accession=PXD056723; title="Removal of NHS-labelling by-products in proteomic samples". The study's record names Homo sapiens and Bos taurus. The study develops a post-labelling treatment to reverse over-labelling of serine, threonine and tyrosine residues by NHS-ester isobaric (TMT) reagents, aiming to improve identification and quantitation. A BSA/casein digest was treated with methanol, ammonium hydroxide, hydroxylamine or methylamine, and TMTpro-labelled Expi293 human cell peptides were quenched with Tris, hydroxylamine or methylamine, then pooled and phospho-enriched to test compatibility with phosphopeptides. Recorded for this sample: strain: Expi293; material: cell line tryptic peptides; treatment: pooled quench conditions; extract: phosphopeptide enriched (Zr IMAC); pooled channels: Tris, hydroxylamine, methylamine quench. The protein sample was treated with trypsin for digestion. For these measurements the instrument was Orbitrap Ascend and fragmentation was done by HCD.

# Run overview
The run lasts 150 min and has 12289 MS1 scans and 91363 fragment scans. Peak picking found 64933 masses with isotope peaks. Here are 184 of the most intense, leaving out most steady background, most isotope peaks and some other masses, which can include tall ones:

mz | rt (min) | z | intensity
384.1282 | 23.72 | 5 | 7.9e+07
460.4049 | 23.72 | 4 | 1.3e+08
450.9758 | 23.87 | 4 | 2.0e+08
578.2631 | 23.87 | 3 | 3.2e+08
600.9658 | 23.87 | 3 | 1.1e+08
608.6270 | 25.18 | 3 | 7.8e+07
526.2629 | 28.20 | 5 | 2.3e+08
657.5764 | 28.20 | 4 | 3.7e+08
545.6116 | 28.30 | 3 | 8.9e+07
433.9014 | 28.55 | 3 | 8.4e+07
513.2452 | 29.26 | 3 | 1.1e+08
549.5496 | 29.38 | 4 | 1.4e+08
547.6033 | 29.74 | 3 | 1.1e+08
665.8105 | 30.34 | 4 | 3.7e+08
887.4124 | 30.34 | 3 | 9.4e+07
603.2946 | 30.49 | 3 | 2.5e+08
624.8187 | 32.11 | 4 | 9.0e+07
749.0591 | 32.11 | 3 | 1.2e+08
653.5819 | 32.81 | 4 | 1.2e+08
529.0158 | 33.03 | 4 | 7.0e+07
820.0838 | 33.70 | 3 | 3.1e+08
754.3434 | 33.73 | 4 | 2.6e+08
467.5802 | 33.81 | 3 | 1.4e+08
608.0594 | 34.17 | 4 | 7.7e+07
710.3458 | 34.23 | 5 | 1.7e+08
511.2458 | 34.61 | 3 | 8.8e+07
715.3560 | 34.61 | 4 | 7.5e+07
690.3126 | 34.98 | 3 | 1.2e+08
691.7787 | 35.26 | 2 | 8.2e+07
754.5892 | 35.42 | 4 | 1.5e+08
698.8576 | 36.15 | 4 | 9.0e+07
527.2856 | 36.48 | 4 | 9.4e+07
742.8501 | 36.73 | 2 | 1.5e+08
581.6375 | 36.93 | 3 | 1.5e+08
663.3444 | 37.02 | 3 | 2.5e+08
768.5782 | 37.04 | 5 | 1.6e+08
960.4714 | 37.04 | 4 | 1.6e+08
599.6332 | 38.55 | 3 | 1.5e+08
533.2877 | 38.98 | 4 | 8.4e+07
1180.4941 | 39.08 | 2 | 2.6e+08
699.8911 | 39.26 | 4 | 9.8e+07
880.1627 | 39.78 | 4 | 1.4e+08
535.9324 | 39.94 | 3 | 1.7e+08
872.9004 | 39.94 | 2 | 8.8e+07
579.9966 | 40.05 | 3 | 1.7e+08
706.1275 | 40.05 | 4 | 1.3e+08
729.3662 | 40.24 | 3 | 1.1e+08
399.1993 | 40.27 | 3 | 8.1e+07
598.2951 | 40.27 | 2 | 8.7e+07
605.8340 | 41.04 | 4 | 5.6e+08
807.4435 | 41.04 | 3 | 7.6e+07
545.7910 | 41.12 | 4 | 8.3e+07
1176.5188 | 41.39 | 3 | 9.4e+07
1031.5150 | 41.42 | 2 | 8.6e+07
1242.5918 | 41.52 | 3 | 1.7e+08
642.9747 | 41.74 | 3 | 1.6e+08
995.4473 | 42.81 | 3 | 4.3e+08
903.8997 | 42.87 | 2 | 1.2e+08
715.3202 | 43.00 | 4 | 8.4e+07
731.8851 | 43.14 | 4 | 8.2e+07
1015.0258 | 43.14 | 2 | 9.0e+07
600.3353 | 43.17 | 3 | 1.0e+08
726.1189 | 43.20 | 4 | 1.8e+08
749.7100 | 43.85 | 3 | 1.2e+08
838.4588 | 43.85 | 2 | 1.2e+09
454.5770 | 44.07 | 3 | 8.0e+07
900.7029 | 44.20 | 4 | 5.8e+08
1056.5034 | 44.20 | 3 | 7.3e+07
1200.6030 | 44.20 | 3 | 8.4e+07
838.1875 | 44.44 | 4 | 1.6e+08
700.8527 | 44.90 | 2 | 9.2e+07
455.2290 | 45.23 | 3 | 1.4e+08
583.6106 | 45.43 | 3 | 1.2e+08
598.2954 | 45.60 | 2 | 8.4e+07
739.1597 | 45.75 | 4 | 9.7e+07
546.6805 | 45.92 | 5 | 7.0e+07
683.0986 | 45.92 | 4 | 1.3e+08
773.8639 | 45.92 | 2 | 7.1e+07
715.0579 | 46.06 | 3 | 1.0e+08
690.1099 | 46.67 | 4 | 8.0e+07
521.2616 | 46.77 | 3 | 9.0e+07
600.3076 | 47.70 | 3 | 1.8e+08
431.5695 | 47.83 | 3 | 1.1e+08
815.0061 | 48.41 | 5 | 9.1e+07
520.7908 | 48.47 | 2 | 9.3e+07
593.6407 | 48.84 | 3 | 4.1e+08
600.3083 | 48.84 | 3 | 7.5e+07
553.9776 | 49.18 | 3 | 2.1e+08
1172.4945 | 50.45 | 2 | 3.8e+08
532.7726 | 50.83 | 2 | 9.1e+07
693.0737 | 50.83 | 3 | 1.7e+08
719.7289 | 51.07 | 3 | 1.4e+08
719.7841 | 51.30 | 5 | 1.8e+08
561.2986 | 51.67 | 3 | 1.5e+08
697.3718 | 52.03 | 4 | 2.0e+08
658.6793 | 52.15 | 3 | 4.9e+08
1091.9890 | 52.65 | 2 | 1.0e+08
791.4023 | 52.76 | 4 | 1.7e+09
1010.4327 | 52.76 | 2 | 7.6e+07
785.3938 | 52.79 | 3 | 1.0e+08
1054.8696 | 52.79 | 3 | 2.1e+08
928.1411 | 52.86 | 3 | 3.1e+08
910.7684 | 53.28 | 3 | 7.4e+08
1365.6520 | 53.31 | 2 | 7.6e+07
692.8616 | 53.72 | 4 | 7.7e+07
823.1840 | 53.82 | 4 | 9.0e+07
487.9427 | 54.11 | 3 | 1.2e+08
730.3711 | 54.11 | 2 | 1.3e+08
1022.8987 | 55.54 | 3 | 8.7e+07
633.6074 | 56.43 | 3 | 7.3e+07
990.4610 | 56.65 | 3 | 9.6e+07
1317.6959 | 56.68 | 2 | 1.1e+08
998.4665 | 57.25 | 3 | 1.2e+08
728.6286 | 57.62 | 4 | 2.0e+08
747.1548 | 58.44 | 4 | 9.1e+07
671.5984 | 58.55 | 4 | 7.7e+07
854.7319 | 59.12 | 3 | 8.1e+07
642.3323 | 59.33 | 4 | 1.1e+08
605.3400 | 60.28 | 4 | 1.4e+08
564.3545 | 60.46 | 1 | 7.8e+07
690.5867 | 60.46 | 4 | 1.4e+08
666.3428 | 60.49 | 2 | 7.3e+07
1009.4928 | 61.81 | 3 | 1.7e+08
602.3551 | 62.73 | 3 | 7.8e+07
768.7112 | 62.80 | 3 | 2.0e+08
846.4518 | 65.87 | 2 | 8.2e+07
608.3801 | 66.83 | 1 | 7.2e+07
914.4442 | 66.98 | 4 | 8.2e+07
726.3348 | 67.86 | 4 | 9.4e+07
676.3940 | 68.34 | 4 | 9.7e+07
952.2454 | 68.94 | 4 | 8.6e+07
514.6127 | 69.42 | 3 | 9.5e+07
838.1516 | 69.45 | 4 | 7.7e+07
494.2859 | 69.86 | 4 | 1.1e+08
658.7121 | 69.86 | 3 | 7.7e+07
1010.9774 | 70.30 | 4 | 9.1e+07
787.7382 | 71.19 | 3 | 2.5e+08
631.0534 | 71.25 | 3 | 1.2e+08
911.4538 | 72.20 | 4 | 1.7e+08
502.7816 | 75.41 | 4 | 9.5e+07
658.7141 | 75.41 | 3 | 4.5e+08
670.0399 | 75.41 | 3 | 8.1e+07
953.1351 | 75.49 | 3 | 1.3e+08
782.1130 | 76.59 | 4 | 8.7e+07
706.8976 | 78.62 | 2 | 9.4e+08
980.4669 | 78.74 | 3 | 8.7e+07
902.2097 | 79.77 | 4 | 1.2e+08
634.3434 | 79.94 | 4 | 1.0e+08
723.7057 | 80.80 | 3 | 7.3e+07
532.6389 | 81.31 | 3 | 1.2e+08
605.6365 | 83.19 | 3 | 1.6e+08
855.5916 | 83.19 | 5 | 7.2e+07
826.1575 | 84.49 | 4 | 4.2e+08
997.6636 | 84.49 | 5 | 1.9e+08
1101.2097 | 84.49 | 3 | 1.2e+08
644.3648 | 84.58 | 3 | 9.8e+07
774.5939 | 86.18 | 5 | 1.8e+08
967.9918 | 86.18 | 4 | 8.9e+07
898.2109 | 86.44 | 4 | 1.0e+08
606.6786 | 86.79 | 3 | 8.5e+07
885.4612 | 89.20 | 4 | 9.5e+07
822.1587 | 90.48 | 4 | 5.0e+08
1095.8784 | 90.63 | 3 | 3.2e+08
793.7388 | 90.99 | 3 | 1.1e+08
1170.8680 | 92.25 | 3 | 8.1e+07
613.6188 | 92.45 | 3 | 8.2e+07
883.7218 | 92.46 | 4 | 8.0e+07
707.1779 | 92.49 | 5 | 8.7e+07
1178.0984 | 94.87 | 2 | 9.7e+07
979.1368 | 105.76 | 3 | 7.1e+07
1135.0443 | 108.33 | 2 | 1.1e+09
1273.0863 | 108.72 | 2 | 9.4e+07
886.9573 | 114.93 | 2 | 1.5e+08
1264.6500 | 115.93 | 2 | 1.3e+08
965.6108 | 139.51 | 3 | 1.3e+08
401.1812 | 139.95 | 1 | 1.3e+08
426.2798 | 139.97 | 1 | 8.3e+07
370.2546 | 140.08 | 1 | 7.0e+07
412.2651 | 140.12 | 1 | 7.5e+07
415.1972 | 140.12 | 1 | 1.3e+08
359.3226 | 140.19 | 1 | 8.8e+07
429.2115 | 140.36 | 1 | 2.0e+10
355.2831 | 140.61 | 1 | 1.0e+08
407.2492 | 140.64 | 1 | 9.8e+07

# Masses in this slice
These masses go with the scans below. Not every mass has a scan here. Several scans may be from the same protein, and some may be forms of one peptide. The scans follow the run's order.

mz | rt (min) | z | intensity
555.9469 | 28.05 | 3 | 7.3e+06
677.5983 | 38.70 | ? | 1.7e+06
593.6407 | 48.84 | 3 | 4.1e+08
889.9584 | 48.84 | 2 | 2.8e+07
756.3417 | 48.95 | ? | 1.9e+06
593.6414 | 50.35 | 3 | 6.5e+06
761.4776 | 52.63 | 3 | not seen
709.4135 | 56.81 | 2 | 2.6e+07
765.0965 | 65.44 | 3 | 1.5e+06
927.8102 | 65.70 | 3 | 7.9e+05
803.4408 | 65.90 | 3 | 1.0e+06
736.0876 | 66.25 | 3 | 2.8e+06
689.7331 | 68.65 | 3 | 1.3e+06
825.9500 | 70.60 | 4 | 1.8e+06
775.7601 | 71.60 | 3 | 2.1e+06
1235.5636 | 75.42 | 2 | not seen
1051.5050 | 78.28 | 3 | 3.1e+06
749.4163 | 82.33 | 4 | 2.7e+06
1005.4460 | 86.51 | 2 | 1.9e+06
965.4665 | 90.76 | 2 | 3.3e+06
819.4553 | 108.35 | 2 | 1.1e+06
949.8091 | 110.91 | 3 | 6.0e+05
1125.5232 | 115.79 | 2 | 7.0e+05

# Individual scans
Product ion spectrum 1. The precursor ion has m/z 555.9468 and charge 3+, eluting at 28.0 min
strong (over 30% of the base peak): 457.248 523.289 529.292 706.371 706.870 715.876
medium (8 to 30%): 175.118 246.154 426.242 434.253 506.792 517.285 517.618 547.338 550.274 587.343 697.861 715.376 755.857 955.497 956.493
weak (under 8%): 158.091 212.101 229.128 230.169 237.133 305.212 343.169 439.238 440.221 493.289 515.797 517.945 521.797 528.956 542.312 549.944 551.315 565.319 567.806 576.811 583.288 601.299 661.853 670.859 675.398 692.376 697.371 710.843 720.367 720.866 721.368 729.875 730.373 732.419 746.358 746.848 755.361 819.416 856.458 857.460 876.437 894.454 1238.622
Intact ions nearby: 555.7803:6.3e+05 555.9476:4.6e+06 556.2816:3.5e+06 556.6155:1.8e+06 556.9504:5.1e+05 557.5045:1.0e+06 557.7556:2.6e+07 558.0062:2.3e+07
Leading candidate: [TMTpro]-ELQGPRGS[Phospho]PNAR
Confidence: 99%
Could also be: none close
Source protein: Nucleolin (NCL, P19338)
Matched peaks: 175.118 (y1 +R), 246.154 (y2 +A), 457.248 (y4 +PN), 229.128 (y4^2), 434.253 (b1 +[TMTpro]-E), 547.338 (b2 +L), 675.398 (b3 +Q), 732.419 (b4 +G), 493.289 (b6^2 +PR), 521.797 (b7^2 +G), 710.843 (b10^2 +S[Phospho]PN), 746.358 (b11^2 +A), 158.091 (y1-NH3), 343.169 (y3-NH3), 439.238 (y4-H2O), 440.221 (y4-NH3), 583.288 (y6-H3PO4), 567.806 (y11-H3PO4^2), 661.853 (b10-H3PO4^2), 697.371 (b11-H3PO4^2), 523.289 (precursor-H3PO4^3), 549.944 (precursor-H2O^3), 550.274 (precursor-NH3^3), 305.212 (tag ion)

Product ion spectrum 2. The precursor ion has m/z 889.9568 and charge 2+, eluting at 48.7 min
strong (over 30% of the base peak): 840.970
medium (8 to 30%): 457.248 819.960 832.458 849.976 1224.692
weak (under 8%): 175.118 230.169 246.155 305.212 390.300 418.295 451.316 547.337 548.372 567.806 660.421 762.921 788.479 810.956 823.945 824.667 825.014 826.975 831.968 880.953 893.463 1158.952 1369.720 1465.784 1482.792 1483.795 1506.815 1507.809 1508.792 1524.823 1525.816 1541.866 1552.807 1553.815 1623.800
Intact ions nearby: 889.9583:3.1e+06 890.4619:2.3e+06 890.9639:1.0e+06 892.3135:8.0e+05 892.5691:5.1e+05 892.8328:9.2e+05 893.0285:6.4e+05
Against scan 1, this peptide measures about 113.08 Da heavier. Recurring here: that scan's y1, y2 and y4. Moved by the same mass: scan 1's b1 to 547.337 (b2 here), b2 to 660.421 (b3 here), b3 to 788.479 (b4 here).
Leading candidate: [TMTpro]-LELQGPRGS[Phospho]PNAR
Confidence: 99%
Could also be: none close
Source protein: Nucleolin (NCL, P19338)
Matched peaks: 175.118 (y1 +R), 246.155 (y2 +A), 457.248 (y4 +PN), 418.295 (b1 +[TMTpro]-L), 547.337 (b2 +E), 660.421 (b3 +L), 788.479 (b4 +Q), 893.463 (y9-H3PO4), 567.806 (y11-H3PO4^2), 1224.692 (b9-H3PO4), 1506.815 (b12-H3PO4), 390.300 (a1), 840.970 (precursor-H3PO4^2), 880.953 (precursor-H2O^2), 305.212 (tag ion)

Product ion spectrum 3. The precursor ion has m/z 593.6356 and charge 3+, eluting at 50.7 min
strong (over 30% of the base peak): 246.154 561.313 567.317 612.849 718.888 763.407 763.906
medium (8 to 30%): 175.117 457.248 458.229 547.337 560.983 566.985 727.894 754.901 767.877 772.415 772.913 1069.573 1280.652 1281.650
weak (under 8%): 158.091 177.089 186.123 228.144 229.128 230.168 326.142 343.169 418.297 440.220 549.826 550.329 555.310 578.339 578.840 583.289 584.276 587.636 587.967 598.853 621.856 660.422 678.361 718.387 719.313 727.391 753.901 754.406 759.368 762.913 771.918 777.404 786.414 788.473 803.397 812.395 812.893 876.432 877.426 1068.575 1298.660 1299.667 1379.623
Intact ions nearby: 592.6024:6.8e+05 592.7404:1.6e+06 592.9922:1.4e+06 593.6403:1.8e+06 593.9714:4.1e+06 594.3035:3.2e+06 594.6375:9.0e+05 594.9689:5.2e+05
Same neutral mass as scan 2, at another charge, but 2 min later. The peaks in common include scan 2's b1, b2, b3, b4, y1, y2 and y4.
Leading candidate: [TMTpro]-LELQGPRGS[Phospho]PNAR
Confidence: 90%
Could also be: none close
Source protein: Nucleolin (NCL, P19338)
Matched peaks: 175.117 (y1 +R), 246.154 (y2 +A), 457.248 (y4 +PN), 229.128 (y4^2), 418.297 (b1 +[TMTpro]-L), 547.337 (b2 +E), 660.422 (b3 +L), 788.473 (b4 +Q), 549.826 (b7^2 +GPR), 578.339 (b8^2 +G), 158.091 (y1-NH3), 228.144 (y2-H2O), 343.169 (y3-NH3), 440.220 (y4-NH3), 583.289 (y6-H3PO4), 612.849 (b9-H3PO4^2), 560.983 (precursor-H3PO4^3), 587.636 (precursor-H2O^3), 587.967 (precursor-NH3^3), 550.329 (b7^2 M+1), 578.840 (b8^2 M+1)

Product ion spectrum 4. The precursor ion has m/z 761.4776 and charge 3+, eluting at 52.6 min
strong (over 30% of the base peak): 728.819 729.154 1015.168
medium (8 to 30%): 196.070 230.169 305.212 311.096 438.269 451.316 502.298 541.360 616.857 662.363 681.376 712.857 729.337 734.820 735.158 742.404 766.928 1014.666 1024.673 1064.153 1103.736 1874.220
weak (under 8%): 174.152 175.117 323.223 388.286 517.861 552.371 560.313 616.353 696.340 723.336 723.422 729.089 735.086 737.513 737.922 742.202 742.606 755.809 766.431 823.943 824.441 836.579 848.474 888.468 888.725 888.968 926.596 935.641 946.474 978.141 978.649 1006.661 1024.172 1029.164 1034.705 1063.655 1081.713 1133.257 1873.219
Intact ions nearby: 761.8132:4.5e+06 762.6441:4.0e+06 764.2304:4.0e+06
Leading candidate: [TMTpro]-K[TMTpro]VVVS[Phospho]PTK[TMTpro]K[TMTpro]
Confidence: 99%
Could also be: none close
Source protein: Nucleolin (NCL, P19338)
Matched peaks: 451.316 (y1 +K[TMTpro]), 1081.713 (y4 +PTK[TMTpro]), 541.360 (y4^2), 737.513 (b1 +[TMTpro]-K[TMTpro]), 836.579 (b2 +V), 935.641 (b3 +V), 1034.705 (b4 +V), 517.861 (b4^2), 616.353 (y5-NH3^2), 1103.736 (b5-H3PO4), 552.371 (b5-H3PO4^2), 728.819 (precursor-H3PO4^3), 755.809 (precursor-NH3^3), 305.212 (tag ion), 616.857 (y5-NH3^2 M+1), 729.154 (precursor-H3PO4^3 M+1)

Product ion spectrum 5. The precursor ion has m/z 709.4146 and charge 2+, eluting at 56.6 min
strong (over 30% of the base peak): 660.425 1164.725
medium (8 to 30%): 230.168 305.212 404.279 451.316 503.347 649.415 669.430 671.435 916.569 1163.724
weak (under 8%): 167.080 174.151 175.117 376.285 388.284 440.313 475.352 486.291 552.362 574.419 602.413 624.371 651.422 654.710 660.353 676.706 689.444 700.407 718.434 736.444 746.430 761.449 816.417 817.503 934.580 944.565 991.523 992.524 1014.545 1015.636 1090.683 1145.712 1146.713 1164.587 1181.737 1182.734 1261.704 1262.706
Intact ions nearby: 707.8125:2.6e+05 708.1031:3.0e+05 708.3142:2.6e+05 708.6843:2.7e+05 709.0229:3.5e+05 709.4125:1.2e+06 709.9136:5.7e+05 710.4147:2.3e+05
Leading candidate: [TMTpro]-VVVS[Phospho]PTK[TMTpro]
Confidence: 99%
Could also be: none close
Source protein: Nucleolin (NCL, P19338)
Matched peaks: 451.316 (y1 +K[TMTpro]), 552.362 (y2 +T), 649.415 (y3 +P), 816.417 (y4 +S[Phospho]), 1014.545 (y6 +VV), 404.279 (b1 +[TMTpro]-V), 503.347 (b2 +V), 602.413 (b3 +V), 718.434 (y4-H3PO4), 817.503 (y5-H3PO4), 916.569 (y6-H3PO4), 671.435 (b4-H3PO4), 376.285 (a1), 475.352 (a2), 574.419 (a3), 660.425 (precursor-H3PO4^2), 700.407 (precursor-H2O^2), 305.212 (tag ion)

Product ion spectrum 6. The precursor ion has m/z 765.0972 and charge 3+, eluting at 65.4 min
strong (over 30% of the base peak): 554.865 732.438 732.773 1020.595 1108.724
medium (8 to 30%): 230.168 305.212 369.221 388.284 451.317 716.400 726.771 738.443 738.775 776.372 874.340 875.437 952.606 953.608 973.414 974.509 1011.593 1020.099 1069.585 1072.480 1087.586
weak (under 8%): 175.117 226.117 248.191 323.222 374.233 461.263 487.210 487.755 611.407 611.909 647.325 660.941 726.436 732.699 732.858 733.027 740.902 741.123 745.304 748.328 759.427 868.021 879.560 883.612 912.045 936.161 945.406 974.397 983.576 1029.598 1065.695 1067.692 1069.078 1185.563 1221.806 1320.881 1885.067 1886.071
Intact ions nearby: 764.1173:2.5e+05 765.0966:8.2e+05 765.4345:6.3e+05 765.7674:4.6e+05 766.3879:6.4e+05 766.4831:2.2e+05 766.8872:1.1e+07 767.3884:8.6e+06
Leading candidate: [TMTpro]-S[Phospho]SGEEVVIPQK[TMTpro]K[TMTpro]
Confidence: 85%
Could also be: [TMTpro]-SS[Phospho]GEEVVIPQK[TMTpro]K[TMTpro] (10%)
Localization is not certain.
Source protein: Nucleolin (NCL, P19338)
Matched peaks under the best match: 451.317 (y1 +K[TMTpro]), 883.612 (y2 +K[TMTpro]), 1108.724 (y4 +PQ), 554.865 (y4^2), 1221.806 (y5 +I), 611.407 (y5^2), 1320.881 (y6 +V), 660.941 (y6^2), 868.021 (y10^2), 745.304 (b4), 874.340 (b5 +E), 973.414 (b6 +V), 1072.480 (b7 +V), 1185.563 (b8 +I), 461.263 (b2-H3PO4), 647.325 (b4-H3PO4), 776.372 (b5-H3PO4), 875.437 (b6-H3PO4), 974.509 (b7-H3PO4), 1087.586 (b8-H3PO4), 732.438 (precursor-H3PO4^3), 759.427 (precursor-NH3^3), 226.117 (int. PQ), 305.212 (tag ion), 611.909 (y5^2 M+1), 732.773 (precursor-H3PO4^3 M+1)

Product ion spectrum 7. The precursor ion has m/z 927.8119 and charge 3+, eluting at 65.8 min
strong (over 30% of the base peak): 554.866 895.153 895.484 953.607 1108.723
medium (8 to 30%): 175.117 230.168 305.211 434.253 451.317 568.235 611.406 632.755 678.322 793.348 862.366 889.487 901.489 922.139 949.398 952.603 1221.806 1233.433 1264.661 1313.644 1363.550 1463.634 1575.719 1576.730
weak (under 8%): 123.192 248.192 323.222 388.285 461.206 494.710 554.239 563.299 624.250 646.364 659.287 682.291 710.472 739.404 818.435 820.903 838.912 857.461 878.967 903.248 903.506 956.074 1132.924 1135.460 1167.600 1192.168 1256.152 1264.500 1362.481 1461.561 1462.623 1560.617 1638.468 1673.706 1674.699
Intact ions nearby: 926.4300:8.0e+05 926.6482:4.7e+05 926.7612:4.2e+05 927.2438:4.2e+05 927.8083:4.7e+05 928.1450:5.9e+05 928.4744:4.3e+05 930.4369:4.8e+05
Relative to scan 6, the neutral mass is about 488.14 Da heavier. The peaks in common include that scan's y1, y4, y4^2, y5 and y5^2. Shifted by that mass: that scan's b4 to 1233.433 (b8 here), b5 to 1362.481 (b9 here), b6 to 1461.561 (b10 here), b7 to 1560.617 (b11 here), b8 to 1673.706 (b12 here).
Leading candidate: [TMTpro]-EEDDS[Phospho]SGEEVVIPQK[TMTpro]K[TMTpro]
Confidence: 65%
Could also be: [TMTpro]-EEDDSS[Phospho]GEEVVIPQK[TMTpro]K[TMTpro] (30%)
Localization is not certain.
Source protein: Nucleolin (NCL, P19338)
Matched peaks under the best match: 451.317 (y1 +K[TMTpro]), 1108.723 (y4 +PQK[TMTpro]), 554.866 (y4^2), 1221.806 (y5 +I), 611.406 (y5^2), 710.472 (y7^2 +VV), 434.253 (b1 +[TMTpro]-E), 563.299 (b2 +E), 678.322 (b3 +D), 793.348 (b4 +D), 1233.433 (b8), 1362.481 (b9 +E), 1461.561 (b10 +V), 1560.617 (b11 +V), 1673.706 (b12 +I), 862.366 (b5-H3PO4), 949.398 (b6-H3PO4), 1135.460 (b8-H3PO4), 1264.500 (b9-H3PO4), 1462.623 (b11-H3PO4), 1575.719 (b12-H3PO4), 895.153 (precursor-H3PO4^3), 922.139 (precursor-NH3^3), 305.211 (tag ion), 895.484 (precursor-H3PO4^3 M+1), 1576.730 (b12-H3PO4 M+1), 1674.699 (b12 M+1)

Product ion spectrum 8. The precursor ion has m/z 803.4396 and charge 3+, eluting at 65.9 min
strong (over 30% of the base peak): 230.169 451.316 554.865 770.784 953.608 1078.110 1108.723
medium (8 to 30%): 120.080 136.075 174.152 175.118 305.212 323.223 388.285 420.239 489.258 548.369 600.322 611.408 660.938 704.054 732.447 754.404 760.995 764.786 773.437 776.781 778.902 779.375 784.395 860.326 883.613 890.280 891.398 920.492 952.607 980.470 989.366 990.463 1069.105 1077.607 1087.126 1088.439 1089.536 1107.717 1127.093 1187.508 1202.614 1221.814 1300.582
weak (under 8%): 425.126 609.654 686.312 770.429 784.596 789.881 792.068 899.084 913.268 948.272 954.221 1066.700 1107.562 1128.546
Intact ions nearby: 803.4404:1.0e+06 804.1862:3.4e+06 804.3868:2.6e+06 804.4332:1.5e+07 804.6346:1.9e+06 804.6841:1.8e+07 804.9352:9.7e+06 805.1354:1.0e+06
Against scan 6, the neutral mass is about 115.03 Da heavier. The peaks in common include that scan's y1, y2, y4, y4^2, y5, y5^2 and y6^2. Shifted by that mass: that scan's b4 to 860.326 (b5 here), b5 to 989.366 (b6 here), b6 to 1088.439 (b7 here), b7 to 1187.508 (b8 here), b8 to 1300.582 (b9 here).
Leading candidate: [TMTpro]-DS[Phospho]SGEEVVIPQK[TMTpro]K[TMTpro]
Confidence: 80%
Could also be: [TMTpro]-DSS[Phospho]GEEVVIPQK[TMTpro]K[TMTpro] (20%)
Localization is not certain.
Source protein: Nucleolin (NCL, P19338)
Matched peaks under the best match: 451.316 (y1 +K[TMTpro]), 883.613 (y2 +K[TMTpro]), 1108.723 (y4 +PQ), 554.865 (y4^2), 1221.814 (y5 +I), 611.408 (y5^2), 660.938 (y6^2 +V), 420.239 (b1 +[TMTpro]-D), 860.326 (b5), 989.366 (b6 +E), 1088.439 (b7 +V), 1187.508 (b8 +V), 1300.582 (b9 +I), 489.258 (b2-H3PO4), 891.398 (b6-H3PO4), 990.463 (b7-H3PO4), 1089.536 (b8-H3PO4), 1202.614 (b9-H3PO4), 770.784 (precursor-H3PO4^3), 305.212 (tag ion)

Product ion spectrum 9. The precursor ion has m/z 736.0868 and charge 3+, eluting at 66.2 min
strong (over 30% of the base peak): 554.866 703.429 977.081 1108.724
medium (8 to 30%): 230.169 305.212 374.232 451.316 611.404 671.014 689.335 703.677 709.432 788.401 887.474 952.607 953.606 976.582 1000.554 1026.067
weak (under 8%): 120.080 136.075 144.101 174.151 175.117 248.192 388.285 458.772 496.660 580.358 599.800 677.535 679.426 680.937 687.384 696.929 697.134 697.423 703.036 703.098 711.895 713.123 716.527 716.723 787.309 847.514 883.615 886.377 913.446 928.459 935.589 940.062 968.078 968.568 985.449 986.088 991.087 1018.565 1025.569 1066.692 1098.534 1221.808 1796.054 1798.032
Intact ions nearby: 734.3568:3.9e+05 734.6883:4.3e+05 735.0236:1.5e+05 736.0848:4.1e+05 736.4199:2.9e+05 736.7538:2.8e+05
Relative to scan 6, the neutral mass is about 87.03 Da lighter. The peaks in common include that scan's y1, y2, y4, y4^2, y5 and y5^2. Moved by the same mass: scan 6's b5 to 787.309 (b4 here), b6 to 886.377 (b5 here), b7 to 985.449 (b6 here), b8 to 1098.534 (b7 here).
Leading candidate: [TMTpro]-S[Phospho]GEEVVIPQK[TMTpro]K[TMTpro]
Confidence: 99%
Could also be: none close
Source protein: Nucleolin (NCL, P19338)
Matched peaks: 451.316 (y1 +K[TMTpro]), 883.615 (y2 +K[TMTpro]), 1108.724 (y4 +PQ), 554.866 (y4^2), 1221.808 (y5 +I), 611.404 (y5^2), 787.309 (b4), 886.377 (b5 +V), 985.449 (b6 +V), 1098.534 (b7 +I), 689.335 (b4-H3PO4), 788.401 (b5-H3PO4), 887.474 (b6-H3PO4), 1000.554 (b7-H3PO4), 703.429 (precursor-H3PO4^3), 305.212 (tag ion)

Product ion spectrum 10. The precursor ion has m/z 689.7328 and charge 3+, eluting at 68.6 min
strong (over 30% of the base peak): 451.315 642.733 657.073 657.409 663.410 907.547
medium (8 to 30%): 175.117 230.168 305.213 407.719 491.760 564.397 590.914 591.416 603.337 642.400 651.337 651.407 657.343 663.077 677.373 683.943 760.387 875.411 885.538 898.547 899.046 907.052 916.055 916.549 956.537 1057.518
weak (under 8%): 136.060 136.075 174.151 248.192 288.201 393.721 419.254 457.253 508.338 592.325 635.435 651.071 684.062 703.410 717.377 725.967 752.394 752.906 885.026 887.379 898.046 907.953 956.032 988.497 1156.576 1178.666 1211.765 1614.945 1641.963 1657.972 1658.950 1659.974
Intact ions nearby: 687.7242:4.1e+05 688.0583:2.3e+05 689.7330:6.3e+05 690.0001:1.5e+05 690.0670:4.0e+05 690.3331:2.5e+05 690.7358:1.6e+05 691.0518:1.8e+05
Leading candidate: [TMTpro]-NT[Phospho]TADK[TMTpro]LAIK[TMTpro]
Confidence: 50%
Could also be: [TMTpro]-NTT[Phospho]ADK[TMTpro]LAIK[TMTpro] (50%)
Localization is not certain.
Source protein: Coilin (COIL, P38432)
Matched peaks under the best match: 451.315 (y1 +K[TMTpro]), 564.397 (y2 +I), 635.435 (y3 +A), 590.914 (y5^2 +K[TMTpro]L), 683.943 (y7^2 +AD), 419.254 (b1 +[TMTpro]-N), 887.379 (b5), 752.394 (b8^2 +K[TMTpro]LA), 603.337 (b3-H3PO4), 651.337 (b6-H2O^2), 703.410 (b8-H3PO4^2), 657.073 (precursor-H3PO4^3), 684.062 (precursor-NH3^3), 305.213 (tag ion), 591.416 (y5^2 M+1), 657.409 (precursor-H3PO4^3 M+1)

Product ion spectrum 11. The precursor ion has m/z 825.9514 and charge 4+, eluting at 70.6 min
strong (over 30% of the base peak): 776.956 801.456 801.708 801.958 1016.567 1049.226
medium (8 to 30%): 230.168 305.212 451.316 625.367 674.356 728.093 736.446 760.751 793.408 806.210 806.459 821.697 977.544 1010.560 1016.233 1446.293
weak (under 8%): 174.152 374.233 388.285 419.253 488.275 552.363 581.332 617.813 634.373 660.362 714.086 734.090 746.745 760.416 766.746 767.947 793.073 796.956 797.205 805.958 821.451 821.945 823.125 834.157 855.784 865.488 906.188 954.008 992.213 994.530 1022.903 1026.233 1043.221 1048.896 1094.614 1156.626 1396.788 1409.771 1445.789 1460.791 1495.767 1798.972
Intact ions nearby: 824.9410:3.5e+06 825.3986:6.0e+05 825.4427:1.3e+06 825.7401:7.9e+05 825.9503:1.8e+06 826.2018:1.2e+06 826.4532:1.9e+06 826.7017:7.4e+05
Leading candidate: [TMTpro]-NS[Phospho]SEK[TMTpro]LPTELSK[TMTpro]EEPSTK[TMTpro]
Confidence: 75%
Could also be: [TMTpro]-NSS[Phospho]EK[TMTpro]LPTELSK[TMTpro]EEPSTK[TMTpro] (20%)
Localization is not certain.
Source protein: Coilin (COIL, P38432)
Matched peaks under the best match: 451.316 (y1 +K[TMTpro]), 552.363 (y2 +T), 736.446 (y4 +PS), 865.488 (y5 +E), 994.530 (y6 +E), 977.544 (y12^2), 419.253 (b1 +[TMTpro]-N), 617.813 (b5^2), 674.356 (b6^2 +L), 855.784 (b14^3), 488.275 (b2-H3PO4), 625.367 (b6-H3PO4^2), 801.456 (precursor-H3PO4^4), 821.451 (precursor-H2O^4), 821.697 (precursor-NH3^4), 305.212 (tag ion), 801.708 (precursor-H3PO4^4 M+1), 801.958 (precursor-H3PO4^4 M+2), 821.945 (precursor-NH3^4 M+1)

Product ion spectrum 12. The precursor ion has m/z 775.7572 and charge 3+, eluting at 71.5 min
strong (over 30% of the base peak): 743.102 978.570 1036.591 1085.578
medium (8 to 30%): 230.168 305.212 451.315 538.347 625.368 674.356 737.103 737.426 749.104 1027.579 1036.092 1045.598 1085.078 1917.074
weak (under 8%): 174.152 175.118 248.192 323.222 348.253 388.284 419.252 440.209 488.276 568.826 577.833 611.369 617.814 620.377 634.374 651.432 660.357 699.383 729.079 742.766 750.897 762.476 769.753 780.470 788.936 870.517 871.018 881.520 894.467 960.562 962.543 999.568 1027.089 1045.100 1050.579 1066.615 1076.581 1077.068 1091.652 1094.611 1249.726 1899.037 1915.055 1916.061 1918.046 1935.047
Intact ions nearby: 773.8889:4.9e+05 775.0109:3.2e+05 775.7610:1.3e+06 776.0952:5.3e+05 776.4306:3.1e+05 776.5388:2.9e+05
Leading candidate: [TMTpro]-NS[Phospho]SEK[TMTpro]LPTELSK[TMTpro]
Confidence: 95%
Could also be: none close
Source protein: Coilin (COIL, P38432)
Matched peaks: 451.315 (y1 +K[TMTpro]), 538.347 (y2 +S), 651.432 (y3 +L), 780.470 (y4 +E), 881.520 (y5 +T), 978.570 (y6 +P), 1091.652 (y7 +L), 762.476 (y8^2 +K[TMTpro]), 870.517 (y10^2 +SE), 419.252 (b1 +[TMTpro]-N), 617.814 (b5^2), 674.356 (b6^2 +L), 894.467 (b10^2), 960.562 (y6-H2O), 488.276 (b2-H3PO4), 568.826 (b5-H3PO4^2), 1249.726 (b6-H3PO4), 625.368 (b6-H3PO4^2), 788.936 (b9-H3PO4^2), 743.102 (precursor-H3PO4^3), 769.753 (precursor-H2O^3), 305.212 (tag ion), 871.018 (y10^2 M+1)

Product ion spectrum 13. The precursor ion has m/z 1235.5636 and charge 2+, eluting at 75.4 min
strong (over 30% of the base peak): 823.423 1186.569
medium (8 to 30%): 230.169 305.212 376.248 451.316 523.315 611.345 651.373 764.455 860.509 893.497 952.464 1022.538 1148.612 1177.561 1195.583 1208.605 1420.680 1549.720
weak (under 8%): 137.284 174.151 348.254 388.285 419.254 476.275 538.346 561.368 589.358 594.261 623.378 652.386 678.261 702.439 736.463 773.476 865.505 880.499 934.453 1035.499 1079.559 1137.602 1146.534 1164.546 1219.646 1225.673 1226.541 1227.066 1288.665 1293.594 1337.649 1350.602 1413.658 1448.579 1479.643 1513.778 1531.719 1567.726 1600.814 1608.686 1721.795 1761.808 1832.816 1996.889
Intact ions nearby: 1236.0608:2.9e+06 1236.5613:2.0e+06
Leading candidate: [TMTpro]-AFQLEEGEET[Phospho]EPDC[Carbamidomethyl]K[TMTpro]
Confidence: 99%
Could also be: none close
Source protein: Coilin (COIL, P38432)
Matched peaks: 451.316 (y1 +K[TMTpro]), 611.345 (y2 +C[Carbamidomethyl]), 823.423 (y4 +PD), 952.464 (y5 +E), 1448.579 (y9), 376.248 (b1 +[TMTpro]-A), 523.315 (b2 +F), 651.373 (b3 +Q), 764.455 (b4 +L), 893.497 (b5 +E), 1022.538 (b6 +E), 1079.559 (b7 +G), 1208.605 (b8 +E), 1337.649 (b9 +E), 934.453 (y5-H2O), 1035.499 (y6-H3PO4), 1164.546 (y7-H3PO4), 1293.594 (y8-H3PO4), 1350.602 (y9-H3PO4), 1479.643 (y10-H3PO4), 1608.686 (y11-H3PO4), 1996.889 (y14-H3PO4), 1420.680 (b10-H3PO4), 1549.720 (b11-H3PO4), 1761.808 (b13-H3PO4), 348.254 (a1), 623.378 (a3), 736.463 (a4), 865.505 (a5), 1186.569 (precursor-H3PO4^2), 305.212 (tag ion)

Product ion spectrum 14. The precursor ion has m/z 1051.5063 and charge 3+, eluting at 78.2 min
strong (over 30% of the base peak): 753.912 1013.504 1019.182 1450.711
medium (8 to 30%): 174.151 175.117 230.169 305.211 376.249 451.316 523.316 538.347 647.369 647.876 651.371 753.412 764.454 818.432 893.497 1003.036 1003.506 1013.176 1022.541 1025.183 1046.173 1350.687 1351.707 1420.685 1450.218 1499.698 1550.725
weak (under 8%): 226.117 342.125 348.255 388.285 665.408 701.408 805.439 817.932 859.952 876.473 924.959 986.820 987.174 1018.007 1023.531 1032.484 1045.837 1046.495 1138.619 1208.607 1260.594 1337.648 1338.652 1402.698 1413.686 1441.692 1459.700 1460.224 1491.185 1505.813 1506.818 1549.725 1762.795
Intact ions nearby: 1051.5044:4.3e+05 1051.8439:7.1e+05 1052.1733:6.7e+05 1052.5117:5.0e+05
Compared with scan 13, the neutral mass is about 682.38 Da heavier. Recurring here: that scan's b2, b3, b4, b5, b6, b8, b9 and y1. Moved by the same mass: scan 13's y4 to 1505.813 (y7 here).
Leading candidate: [TMTpro]-AFQLEEGEET[Phospho]EPDC[Carbamidomethyl]K[TMTpro]YSK[TMTpro]
Confidence: 99%
Could also be: none close
Source protein: Coilin (COIL, P38432)
Matched peaks: 451.316 (y1 +K[TMTpro]), 538.347 (y2 +S), 701.408 (y3 +Y), 647.369 (y5^2 +C[Carbamidomethyl]K[TMTpro]), 1505.813 (y7 +PD), 753.412 (y7^2), 817.932 (y8^2 +E), 376.249 (b1 +[TMTpro]-A), 523.316 (b2 +F), 651.371 (b3 +Q), 764.454 (b4 +L), 893.497 (b5 +E), 1022.541 (b6 +E), 1208.607 (b8 +GE), 1337.648 (b9 +E), 876.473 (b5-NH3), 1420.685 (b10-H3PO4), 1549.725 (b11-H3PO4), 348.255 (a1), 1045.837 (precursor-NH3^3), 342.125 (int. EPD), 305.211 (tag ion), 647.876 (y5^2 M+1), 753.912 (y7^2 M+1), 818.432 (y8^2 M+1), 1046.173 (precursor-NH3^3 M+1), 1338.652 (b9 M+1), 1506.818 (y7 M+1)

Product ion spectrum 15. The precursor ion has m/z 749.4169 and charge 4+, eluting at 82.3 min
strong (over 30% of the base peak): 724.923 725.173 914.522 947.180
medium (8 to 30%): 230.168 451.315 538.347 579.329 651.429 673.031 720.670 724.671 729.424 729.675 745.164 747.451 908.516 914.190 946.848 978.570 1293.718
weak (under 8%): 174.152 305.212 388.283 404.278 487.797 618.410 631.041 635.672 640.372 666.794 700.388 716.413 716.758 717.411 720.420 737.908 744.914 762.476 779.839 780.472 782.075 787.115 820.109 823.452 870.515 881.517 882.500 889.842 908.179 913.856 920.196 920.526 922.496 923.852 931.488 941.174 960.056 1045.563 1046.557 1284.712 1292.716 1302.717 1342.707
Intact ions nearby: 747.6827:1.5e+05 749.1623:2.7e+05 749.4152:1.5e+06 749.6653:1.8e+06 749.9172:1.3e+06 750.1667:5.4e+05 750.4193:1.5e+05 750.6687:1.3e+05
Compared with scan 12, the neutral mass is about 669.39 Da heavier. The peaks in common include scan 12's y1, y2, y3, y4, y5, y6, y8^2 and y10^2.
Leading candidate: [TMTpro]-VTLEARNS[Phospho]SEK[TMTpro]LPTELSK[TMTpro]
Confidence: 98%
Could also be: none close
Source protein: Coilin (COIL, P38432)
Matched peaks: 451.315 (y1 +K[TMTpro]), 538.347 (y2 +S), 651.429 (y3 +L), 780.472 (y4 +E), 881.517 (y5 +T), 978.570 (y6 +P), 762.476 (y8^2 +K[TMTpro]L), 870.515 (y10^2 +SE), 404.278 (b1 +[TMTpro]-V), 618.410 (b3 +TL), 747.451 (b4 +E), 487.797 (b6^2 +AR), 673.031 (b12^3), 782.075 (b15^3 +PTE), 579.329 (b8-H3PO4^2), 960.056 (b12-H3PO4^2), 724.923 (precursor-H3PO4^4), 744.914 (precursor-H2O^4), 745.164 (precursor-NH3^4), 305.212 (tag ion), 725.173 (precursor-H3PO4^4 M+1)

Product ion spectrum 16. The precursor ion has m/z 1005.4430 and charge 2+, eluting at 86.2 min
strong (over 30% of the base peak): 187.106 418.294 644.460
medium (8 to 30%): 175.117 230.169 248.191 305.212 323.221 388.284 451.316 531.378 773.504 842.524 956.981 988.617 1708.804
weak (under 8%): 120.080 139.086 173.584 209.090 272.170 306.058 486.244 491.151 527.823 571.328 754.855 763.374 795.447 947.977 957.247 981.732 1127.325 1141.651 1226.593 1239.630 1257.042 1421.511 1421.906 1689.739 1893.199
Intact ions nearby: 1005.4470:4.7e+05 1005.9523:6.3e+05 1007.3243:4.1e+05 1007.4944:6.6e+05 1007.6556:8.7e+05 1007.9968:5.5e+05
Leading candidate: [TMTpro]-LIIES[Phospho]PSNTSS[Phospho]TEPA
Confidence: 25%
Could also be: [TMTpro]-LIIES[Phospho]PSNTS[Phospho]STEPA (25%); [TMTpro]-LIIES[Phospho]PS[Phospho]NTSSTEPA (15%); [TMTpro]-LIIES[Phospho]PSNT[Phospho]SSTEPA (10%); another sequence or form (25%)
Localization is not certain.
Source protein: Coilin (COIL, P38432), if the peptide is right
Matched peaks under the best match: 187.106 (y2 +PA), 418.294 (b1 +[TMTpro]-L), 531.378 (b2 +I), 644.460 (b3 +I), 773.504 (b4 +E), 842.524 (b5-H3PO4), 305.212 (tag ion)

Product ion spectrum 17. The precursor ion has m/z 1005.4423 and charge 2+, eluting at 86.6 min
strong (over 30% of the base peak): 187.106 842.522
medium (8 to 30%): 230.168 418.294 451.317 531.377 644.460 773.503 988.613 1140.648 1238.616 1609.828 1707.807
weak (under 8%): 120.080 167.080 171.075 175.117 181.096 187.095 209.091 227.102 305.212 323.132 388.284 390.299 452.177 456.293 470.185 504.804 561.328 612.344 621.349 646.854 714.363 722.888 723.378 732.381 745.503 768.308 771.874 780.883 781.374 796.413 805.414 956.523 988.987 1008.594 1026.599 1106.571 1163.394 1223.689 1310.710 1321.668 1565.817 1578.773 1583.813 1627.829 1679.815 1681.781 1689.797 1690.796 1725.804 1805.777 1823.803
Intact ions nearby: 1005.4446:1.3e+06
Leading candidate: [TMTpro]-LIIES[Phospho]PSNTSS[Phospho]TEPA
Confidence: 45%
Could also be: [TMTpro]-LIIES[Phospho]PSNTS[Phospho]STEPA (40%); [TMTpro]-LIIES[Phospho]PSNTSST[Phospho]EPA (10%)
Localization is not certain.
Source protein: Coilin (COIL, P38432)
Matched peaks under the best match: 187.106 (y2 +PA), 418.294 (b1 +[TMTpro]-L), 531.377 (b2 +I), 644.460 (b3 +I), 773.503 (b4 +E), 1238.616 (b8), 842.522 (b5-H3PO4), 1026.599 (b7-H3PO4), 1106.571 (b7-H2O), 1140.648 (b8-H3PO4), 1321.668 (b9-H2O), 1725.804 (b13-H3PO4), 1805.777 (b13-H2O), 390.299 (a1), 745.503 (a4), 209.091 (int. EP-H2O), 227.102 (int. EP), 305.212 (tag ion)

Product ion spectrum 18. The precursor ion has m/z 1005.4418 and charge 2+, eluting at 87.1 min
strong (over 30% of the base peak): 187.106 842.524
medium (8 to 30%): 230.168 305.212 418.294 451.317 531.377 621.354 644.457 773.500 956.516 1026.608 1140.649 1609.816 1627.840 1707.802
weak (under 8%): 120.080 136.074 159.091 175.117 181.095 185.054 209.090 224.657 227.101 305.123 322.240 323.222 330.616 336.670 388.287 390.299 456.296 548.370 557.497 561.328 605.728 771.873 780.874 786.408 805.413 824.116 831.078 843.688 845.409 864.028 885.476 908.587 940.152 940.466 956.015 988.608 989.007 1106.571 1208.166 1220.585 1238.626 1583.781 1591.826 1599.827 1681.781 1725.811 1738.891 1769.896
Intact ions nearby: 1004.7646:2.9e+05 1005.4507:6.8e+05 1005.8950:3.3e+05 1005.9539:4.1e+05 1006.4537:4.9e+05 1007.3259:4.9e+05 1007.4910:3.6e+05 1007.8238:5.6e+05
Leading candidate: [TMTpro]-LIIES[Phospho]PSNTS[Phospho]STEPA
Confidence: 40%
Could also be: [TMTpro]-LIIES[Phospho]PSNTSS[Phospho]TEPA (35%); [TMTpro]-LIIES[Phospho]PSNTSST[Phospho]EPA (20%)
Localization is not certain.
Source protein: Coilin (COIL, P38432)
Matched peaks under the best match: 187.106 (y2 +PA), 418.294 (b1 +[TMTpro]-L), 531.377 (b2 +I), 644.457 (b3 +I), 773.500 (b4 +E), 1238.626 (b8), 842.524 (b5-H3PO4), 1026.608 (b7-H3PO4), 1106.571 (b7-H2O), 1140.649 (b8-H3PO4), 1725.811 (b13-H3PO4), 390.299 (a1), 209.090 (int. EP-H2O), 227.101 (int. EP), 305.212 (tag ion)

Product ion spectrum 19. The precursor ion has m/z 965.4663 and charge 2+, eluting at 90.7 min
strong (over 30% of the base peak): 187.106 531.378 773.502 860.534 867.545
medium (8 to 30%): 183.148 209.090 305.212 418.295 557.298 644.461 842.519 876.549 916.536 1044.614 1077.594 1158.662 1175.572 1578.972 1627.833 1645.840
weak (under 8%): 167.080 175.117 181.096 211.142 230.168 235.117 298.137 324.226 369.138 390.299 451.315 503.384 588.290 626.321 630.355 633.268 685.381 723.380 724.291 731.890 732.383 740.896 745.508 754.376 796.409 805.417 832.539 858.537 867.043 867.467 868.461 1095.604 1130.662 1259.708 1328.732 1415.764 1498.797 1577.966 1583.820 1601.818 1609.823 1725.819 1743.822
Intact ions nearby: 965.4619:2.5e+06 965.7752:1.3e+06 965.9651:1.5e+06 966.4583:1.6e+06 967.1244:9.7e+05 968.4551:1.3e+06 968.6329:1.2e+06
Leading candidate: [TMTpro]-LIIESPSNTS[Phospho]STEPA
Confidence: 60%
Could also be: [TMTpro]-LIIESPSNTSS[Phospho]TEPA (30%); [TMTpro]-LIIESPSNTSST[Phospho]EPA (10%)
Localization is not certain.
Source protein: Coilin (COIL, P38432)
Matched peaks under the best match: 187.106 (y2 +PA), 418.295 (b1 +[TMTpro]-L), 531.378 (b2 +I), 644.461 (b3 +I), 773.502 (b4 +E), 860.534 (b5 +S), 1044.614 (b7 +PS), 1158.662 (b8 +N), 1259.708 (b9 +T), 1743.822 (b13), 298.137 (y3-H2O), 842.519 (b5-H2O), 1328.732 (b10-H3PO4), 1415.764 (b11-H3PO4), 1645.840 (b13-H3PO4), 1725.819 (b13-H2O), 390.299 (a1), 503.384 (a2), 745.508 (a4), 832.539 (a5), 1130.662 (a8), 305.212 (tag ion)

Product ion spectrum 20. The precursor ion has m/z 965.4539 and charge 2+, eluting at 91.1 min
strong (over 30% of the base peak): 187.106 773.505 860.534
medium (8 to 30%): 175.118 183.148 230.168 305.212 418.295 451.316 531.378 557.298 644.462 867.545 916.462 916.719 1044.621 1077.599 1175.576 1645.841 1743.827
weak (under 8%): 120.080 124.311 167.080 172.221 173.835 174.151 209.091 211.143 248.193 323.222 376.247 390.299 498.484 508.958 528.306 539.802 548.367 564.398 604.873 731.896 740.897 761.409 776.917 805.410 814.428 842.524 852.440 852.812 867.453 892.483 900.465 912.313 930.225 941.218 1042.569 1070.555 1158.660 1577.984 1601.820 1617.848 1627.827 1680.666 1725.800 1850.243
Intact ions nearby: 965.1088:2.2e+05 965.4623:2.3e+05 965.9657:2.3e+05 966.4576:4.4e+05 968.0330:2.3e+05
Leading candidate: [TMTpro]-LIIESPSNTS[Phospho]STEPA
Confidence: 40%
Could also be: [TMTpro]-LIIESPSNTSS[Phospho]TEPA (35%); [TMTpro]-LIIESPSNT[Phospho]SSTEPA (10%); [TMTpro]-LIIESPSNTSST[Phospho]EPA (5%)
Localization is not certain.
Source protein: Coilin (COIL, P38432)
Matched peaks under the best match: 187.106 (y2 +PA), 418.295 (b1 +[TMTpro]-L), 531.378 (b2 +I), 644.462 (b3 +I), 773.505 (b4 +E), 860.534 (b5 +S), 1044.621 (b7 +PS), 1158.660 (b8 +N), 1743.827 (b13), 842.524 (b5-H2O), 1645.841 (b13-H3PO4), 1725.800 (b13-H2O), 390.299 (a1), 305.212 (tag ion)

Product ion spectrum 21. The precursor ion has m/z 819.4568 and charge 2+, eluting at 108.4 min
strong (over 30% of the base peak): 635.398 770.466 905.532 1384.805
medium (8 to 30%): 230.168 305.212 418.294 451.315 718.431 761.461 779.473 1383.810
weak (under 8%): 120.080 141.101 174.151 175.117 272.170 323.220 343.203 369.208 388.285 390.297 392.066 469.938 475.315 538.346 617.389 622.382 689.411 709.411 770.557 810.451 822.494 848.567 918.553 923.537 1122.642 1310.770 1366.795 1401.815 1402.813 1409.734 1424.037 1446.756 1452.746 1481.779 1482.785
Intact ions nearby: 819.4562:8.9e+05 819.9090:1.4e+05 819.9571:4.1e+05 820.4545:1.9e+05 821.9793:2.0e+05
Leading candidate: [TMTpro]-LGFSLT[Phospho]PSK[TMTpro]
Confidence: 99%
Could also be: none close
Source protein: Coilin (COIL, P38432)
Matched peaks: 451.315 (y1 +K[TMTpro]), 538.346 (y2 +S), 635.398 (y3 +P), 418.294 (b1 +[TMTpro]-L), 475.315 (b2 +G), 622.382 (b3 +F), 709.411 (b4 +S), 822.494 (b5 +L), 617.389 (y3-H2O), 718.431 (y4-H3PO4), 918.553 (y6-H3PO4), 1122.642 (y8-H3PO4), 905.532 (b6-H3PO4), 390.297 (a1), 770.466 (precursor-H3PO4^2), 810.451 (precursor-H2O^2), 120.080 (imm. F), 305.212 (tag ion)

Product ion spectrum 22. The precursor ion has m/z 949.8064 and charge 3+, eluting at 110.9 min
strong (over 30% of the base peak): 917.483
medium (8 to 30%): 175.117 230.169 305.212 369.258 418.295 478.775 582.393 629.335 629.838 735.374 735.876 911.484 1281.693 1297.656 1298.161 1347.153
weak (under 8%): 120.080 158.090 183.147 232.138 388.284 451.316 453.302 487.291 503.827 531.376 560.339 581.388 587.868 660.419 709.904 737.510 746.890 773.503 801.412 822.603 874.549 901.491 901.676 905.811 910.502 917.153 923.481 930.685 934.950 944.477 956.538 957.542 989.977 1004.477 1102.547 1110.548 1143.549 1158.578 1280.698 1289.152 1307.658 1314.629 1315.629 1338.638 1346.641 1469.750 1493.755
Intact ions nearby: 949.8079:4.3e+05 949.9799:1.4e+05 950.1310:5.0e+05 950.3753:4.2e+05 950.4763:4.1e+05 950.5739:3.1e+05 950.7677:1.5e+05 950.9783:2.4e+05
Leading candidate: [TMTpro]-LLELTSSYS[Phospho]PDVSDYK[TMTpro]EGR
Confidence: 55%
Could also be: [TMTpro]-LLELTS[Phospho]SYSPDVSDYK[TMTpro]EGR (25%); [TMTpro]-LLELTSS[Phospho]YSPDVSDYK[TMTpro]EGR (20%)
Localization is not certain.
Source protein: Coilin (COIL, P38432)
Matched peaks under the best match: 175.117 (y1 +R), 232.138 (y2 +G), 956.538 (y5 +YK[TMTpro]E), 478.775 (y5^2), 629.335 (y8^2 +VSD), 1469.750 (y10 +PD), 735.374 (y10^2), 418.295 (b1 +[TMTpro]-L), 531.376 (b2 +L), 660.419 (b3 +E), 773.503 (b4 +L), 874.549 (b5 +T), 158.090 (y1-NH3), 1280.698 (b9-H3PO4), 917.153 (precursor-H3PO4^3), 305.212 (tag ion), 629.838 (y8^2 M+1), 957.542 (y5 M+1)

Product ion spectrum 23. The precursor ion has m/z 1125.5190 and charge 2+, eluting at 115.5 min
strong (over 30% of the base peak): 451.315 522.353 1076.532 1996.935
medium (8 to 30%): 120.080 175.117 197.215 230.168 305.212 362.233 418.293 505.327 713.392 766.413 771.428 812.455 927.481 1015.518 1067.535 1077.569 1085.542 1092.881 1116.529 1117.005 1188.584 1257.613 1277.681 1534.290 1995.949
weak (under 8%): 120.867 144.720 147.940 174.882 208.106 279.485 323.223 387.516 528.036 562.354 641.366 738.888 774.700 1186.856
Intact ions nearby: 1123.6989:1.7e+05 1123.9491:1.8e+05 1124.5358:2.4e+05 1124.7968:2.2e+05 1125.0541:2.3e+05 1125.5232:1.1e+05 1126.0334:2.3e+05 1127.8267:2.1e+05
Leading candidate: [TMTpro]-GFGFVDFNS[Phospho]EEDAK[TMTpro]
Confidence: 99%
Could also be: none close
Source protein: Nucleolin (NCL, P19338)
Matched peaks: 451.315 (y1 +K[TMTpro]), 522.353 (y2 +A), 766.413 (y4 +ED), 362.233 (b1 +[TMTpro]-G), 713.392 (b4 +FGF), 812.455 (b5 +V), 927.481 (b6 +D), 1188.584 (b8 +FN), 505.327 (y2-NH3), 1257.613 (b9-H3PO4), 1076.532 (precursor-H3PO4^2), 1116.529 (precursor-H2O^2), 1117.005 (precursor-NH3^2), 120.080 (imm. F), 305.212 (tag ion)

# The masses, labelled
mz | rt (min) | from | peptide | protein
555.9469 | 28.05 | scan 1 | [TMTpro]-ELQGPRGS[Phospho]PNAR | NCL
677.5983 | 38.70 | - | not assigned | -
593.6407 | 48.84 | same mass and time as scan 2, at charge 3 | [TMTpro]-LELQGPRGS[Phospho]PNAR | NCL
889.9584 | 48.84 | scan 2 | [TMTpro]-LELQGPRGS[Phospho]PNAR | NCL
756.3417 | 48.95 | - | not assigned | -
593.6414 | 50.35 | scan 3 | [TMTpro]-LELQGPRGS[Phospho]PNAR | NCL
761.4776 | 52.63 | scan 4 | [TMTpro]-K[TMTpro]VVVS[Phospho]PTK[TMTpro]K[TMTpro] | NCL
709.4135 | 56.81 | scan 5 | [TMTpro]-VVVS[Phospho]PTK[TMTpro] | NCL
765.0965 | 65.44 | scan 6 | [TMTpro]-S[Phospho]SGEEVVIPQK[TMTpro]K[TMTpro] (site uncertain) | NCL
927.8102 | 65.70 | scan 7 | [TMTpro]-EEDDS[Phospho]SGEEVVIPQK[TMTpro]K[TMTpro] (site uncertain) | NCL
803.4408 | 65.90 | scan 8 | [TMTpro]-DS[Phospho]SGEEVVIPQK[TMTpro]K[TMTpro] (site uncertain) | NCL
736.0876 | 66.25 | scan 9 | [TMTpro]-S[Phospho]GEEVVIPQK[TMTpro]K[TMTpro] | NCL
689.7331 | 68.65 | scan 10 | [TMTpro]-NT[Phospho]TADK[TMTpro]LAIK[TMTpro] (site uncertain) | COIL
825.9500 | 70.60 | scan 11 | [TMTpro]-NS[Phospho]SEK[TMTpro]LPTELSK[TMTpro]EEPSTK[TMTpro] (site uncertain) | COIL
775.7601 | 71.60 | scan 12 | [TMTpro]-NS[Phospho]SEK[TMTpro]LPTELSK[TMTpro] | COIL
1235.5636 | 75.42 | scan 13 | [TMTpro]-AFQLEEGEET[Phospho]EPDC[Carbamidomethyl]K[TMTpro] | COIL
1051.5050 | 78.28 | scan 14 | [TMTpro]-AFQLEEGEET[Phospho]EPDC[Carbamidomethyl]K[TMTpro]YSK[TMTpro] | COIL
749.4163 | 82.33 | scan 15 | [TMTpro]-VTLEARNS[Phospho]SEK[TMTpro]LPTELSK[TMTpro] | COIL
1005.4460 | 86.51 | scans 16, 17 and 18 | [TMTpro]-LIIES[Phospho]PSNTSS[Phospho]TEPA (site uncertain) | COIL
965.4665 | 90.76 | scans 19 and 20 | [TMTpro]-LIIESPSNTS[Phospho]STEPA (site uncertain) | COIL
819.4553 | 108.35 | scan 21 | [TMTpro]-LGFSLT[Phospho]PSK[TMTpro] | COIL
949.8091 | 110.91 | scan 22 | [TMTpro]-LLELTSSYS[Phospho]PDVSDYK[TMTpro]EGR (site uncertain) | COIL
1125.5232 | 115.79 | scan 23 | [TMTpro]-GFGFVDFNS[Phospho]EEDAK[TMTpro] | NCL

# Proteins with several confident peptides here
- Scans 1, 2, 3, 4, 5, 6, 7, 8, 9 and 23: 9 peptides of Nucleolin (NCL, P19338). These scans cover residues 37-52, 63-71, 555-567 and 611-624 of its 710 residues.
- Scans 10, 11, 12, 13, 14, 15, 17, 18, 19, 20, 21 and 22: 9 peptides of Coilin (COIL, P38432). These scans cover residues 113-130, 264-306, 481-499 and 562-576 of its 576 residues. Scan 16 may belong here too.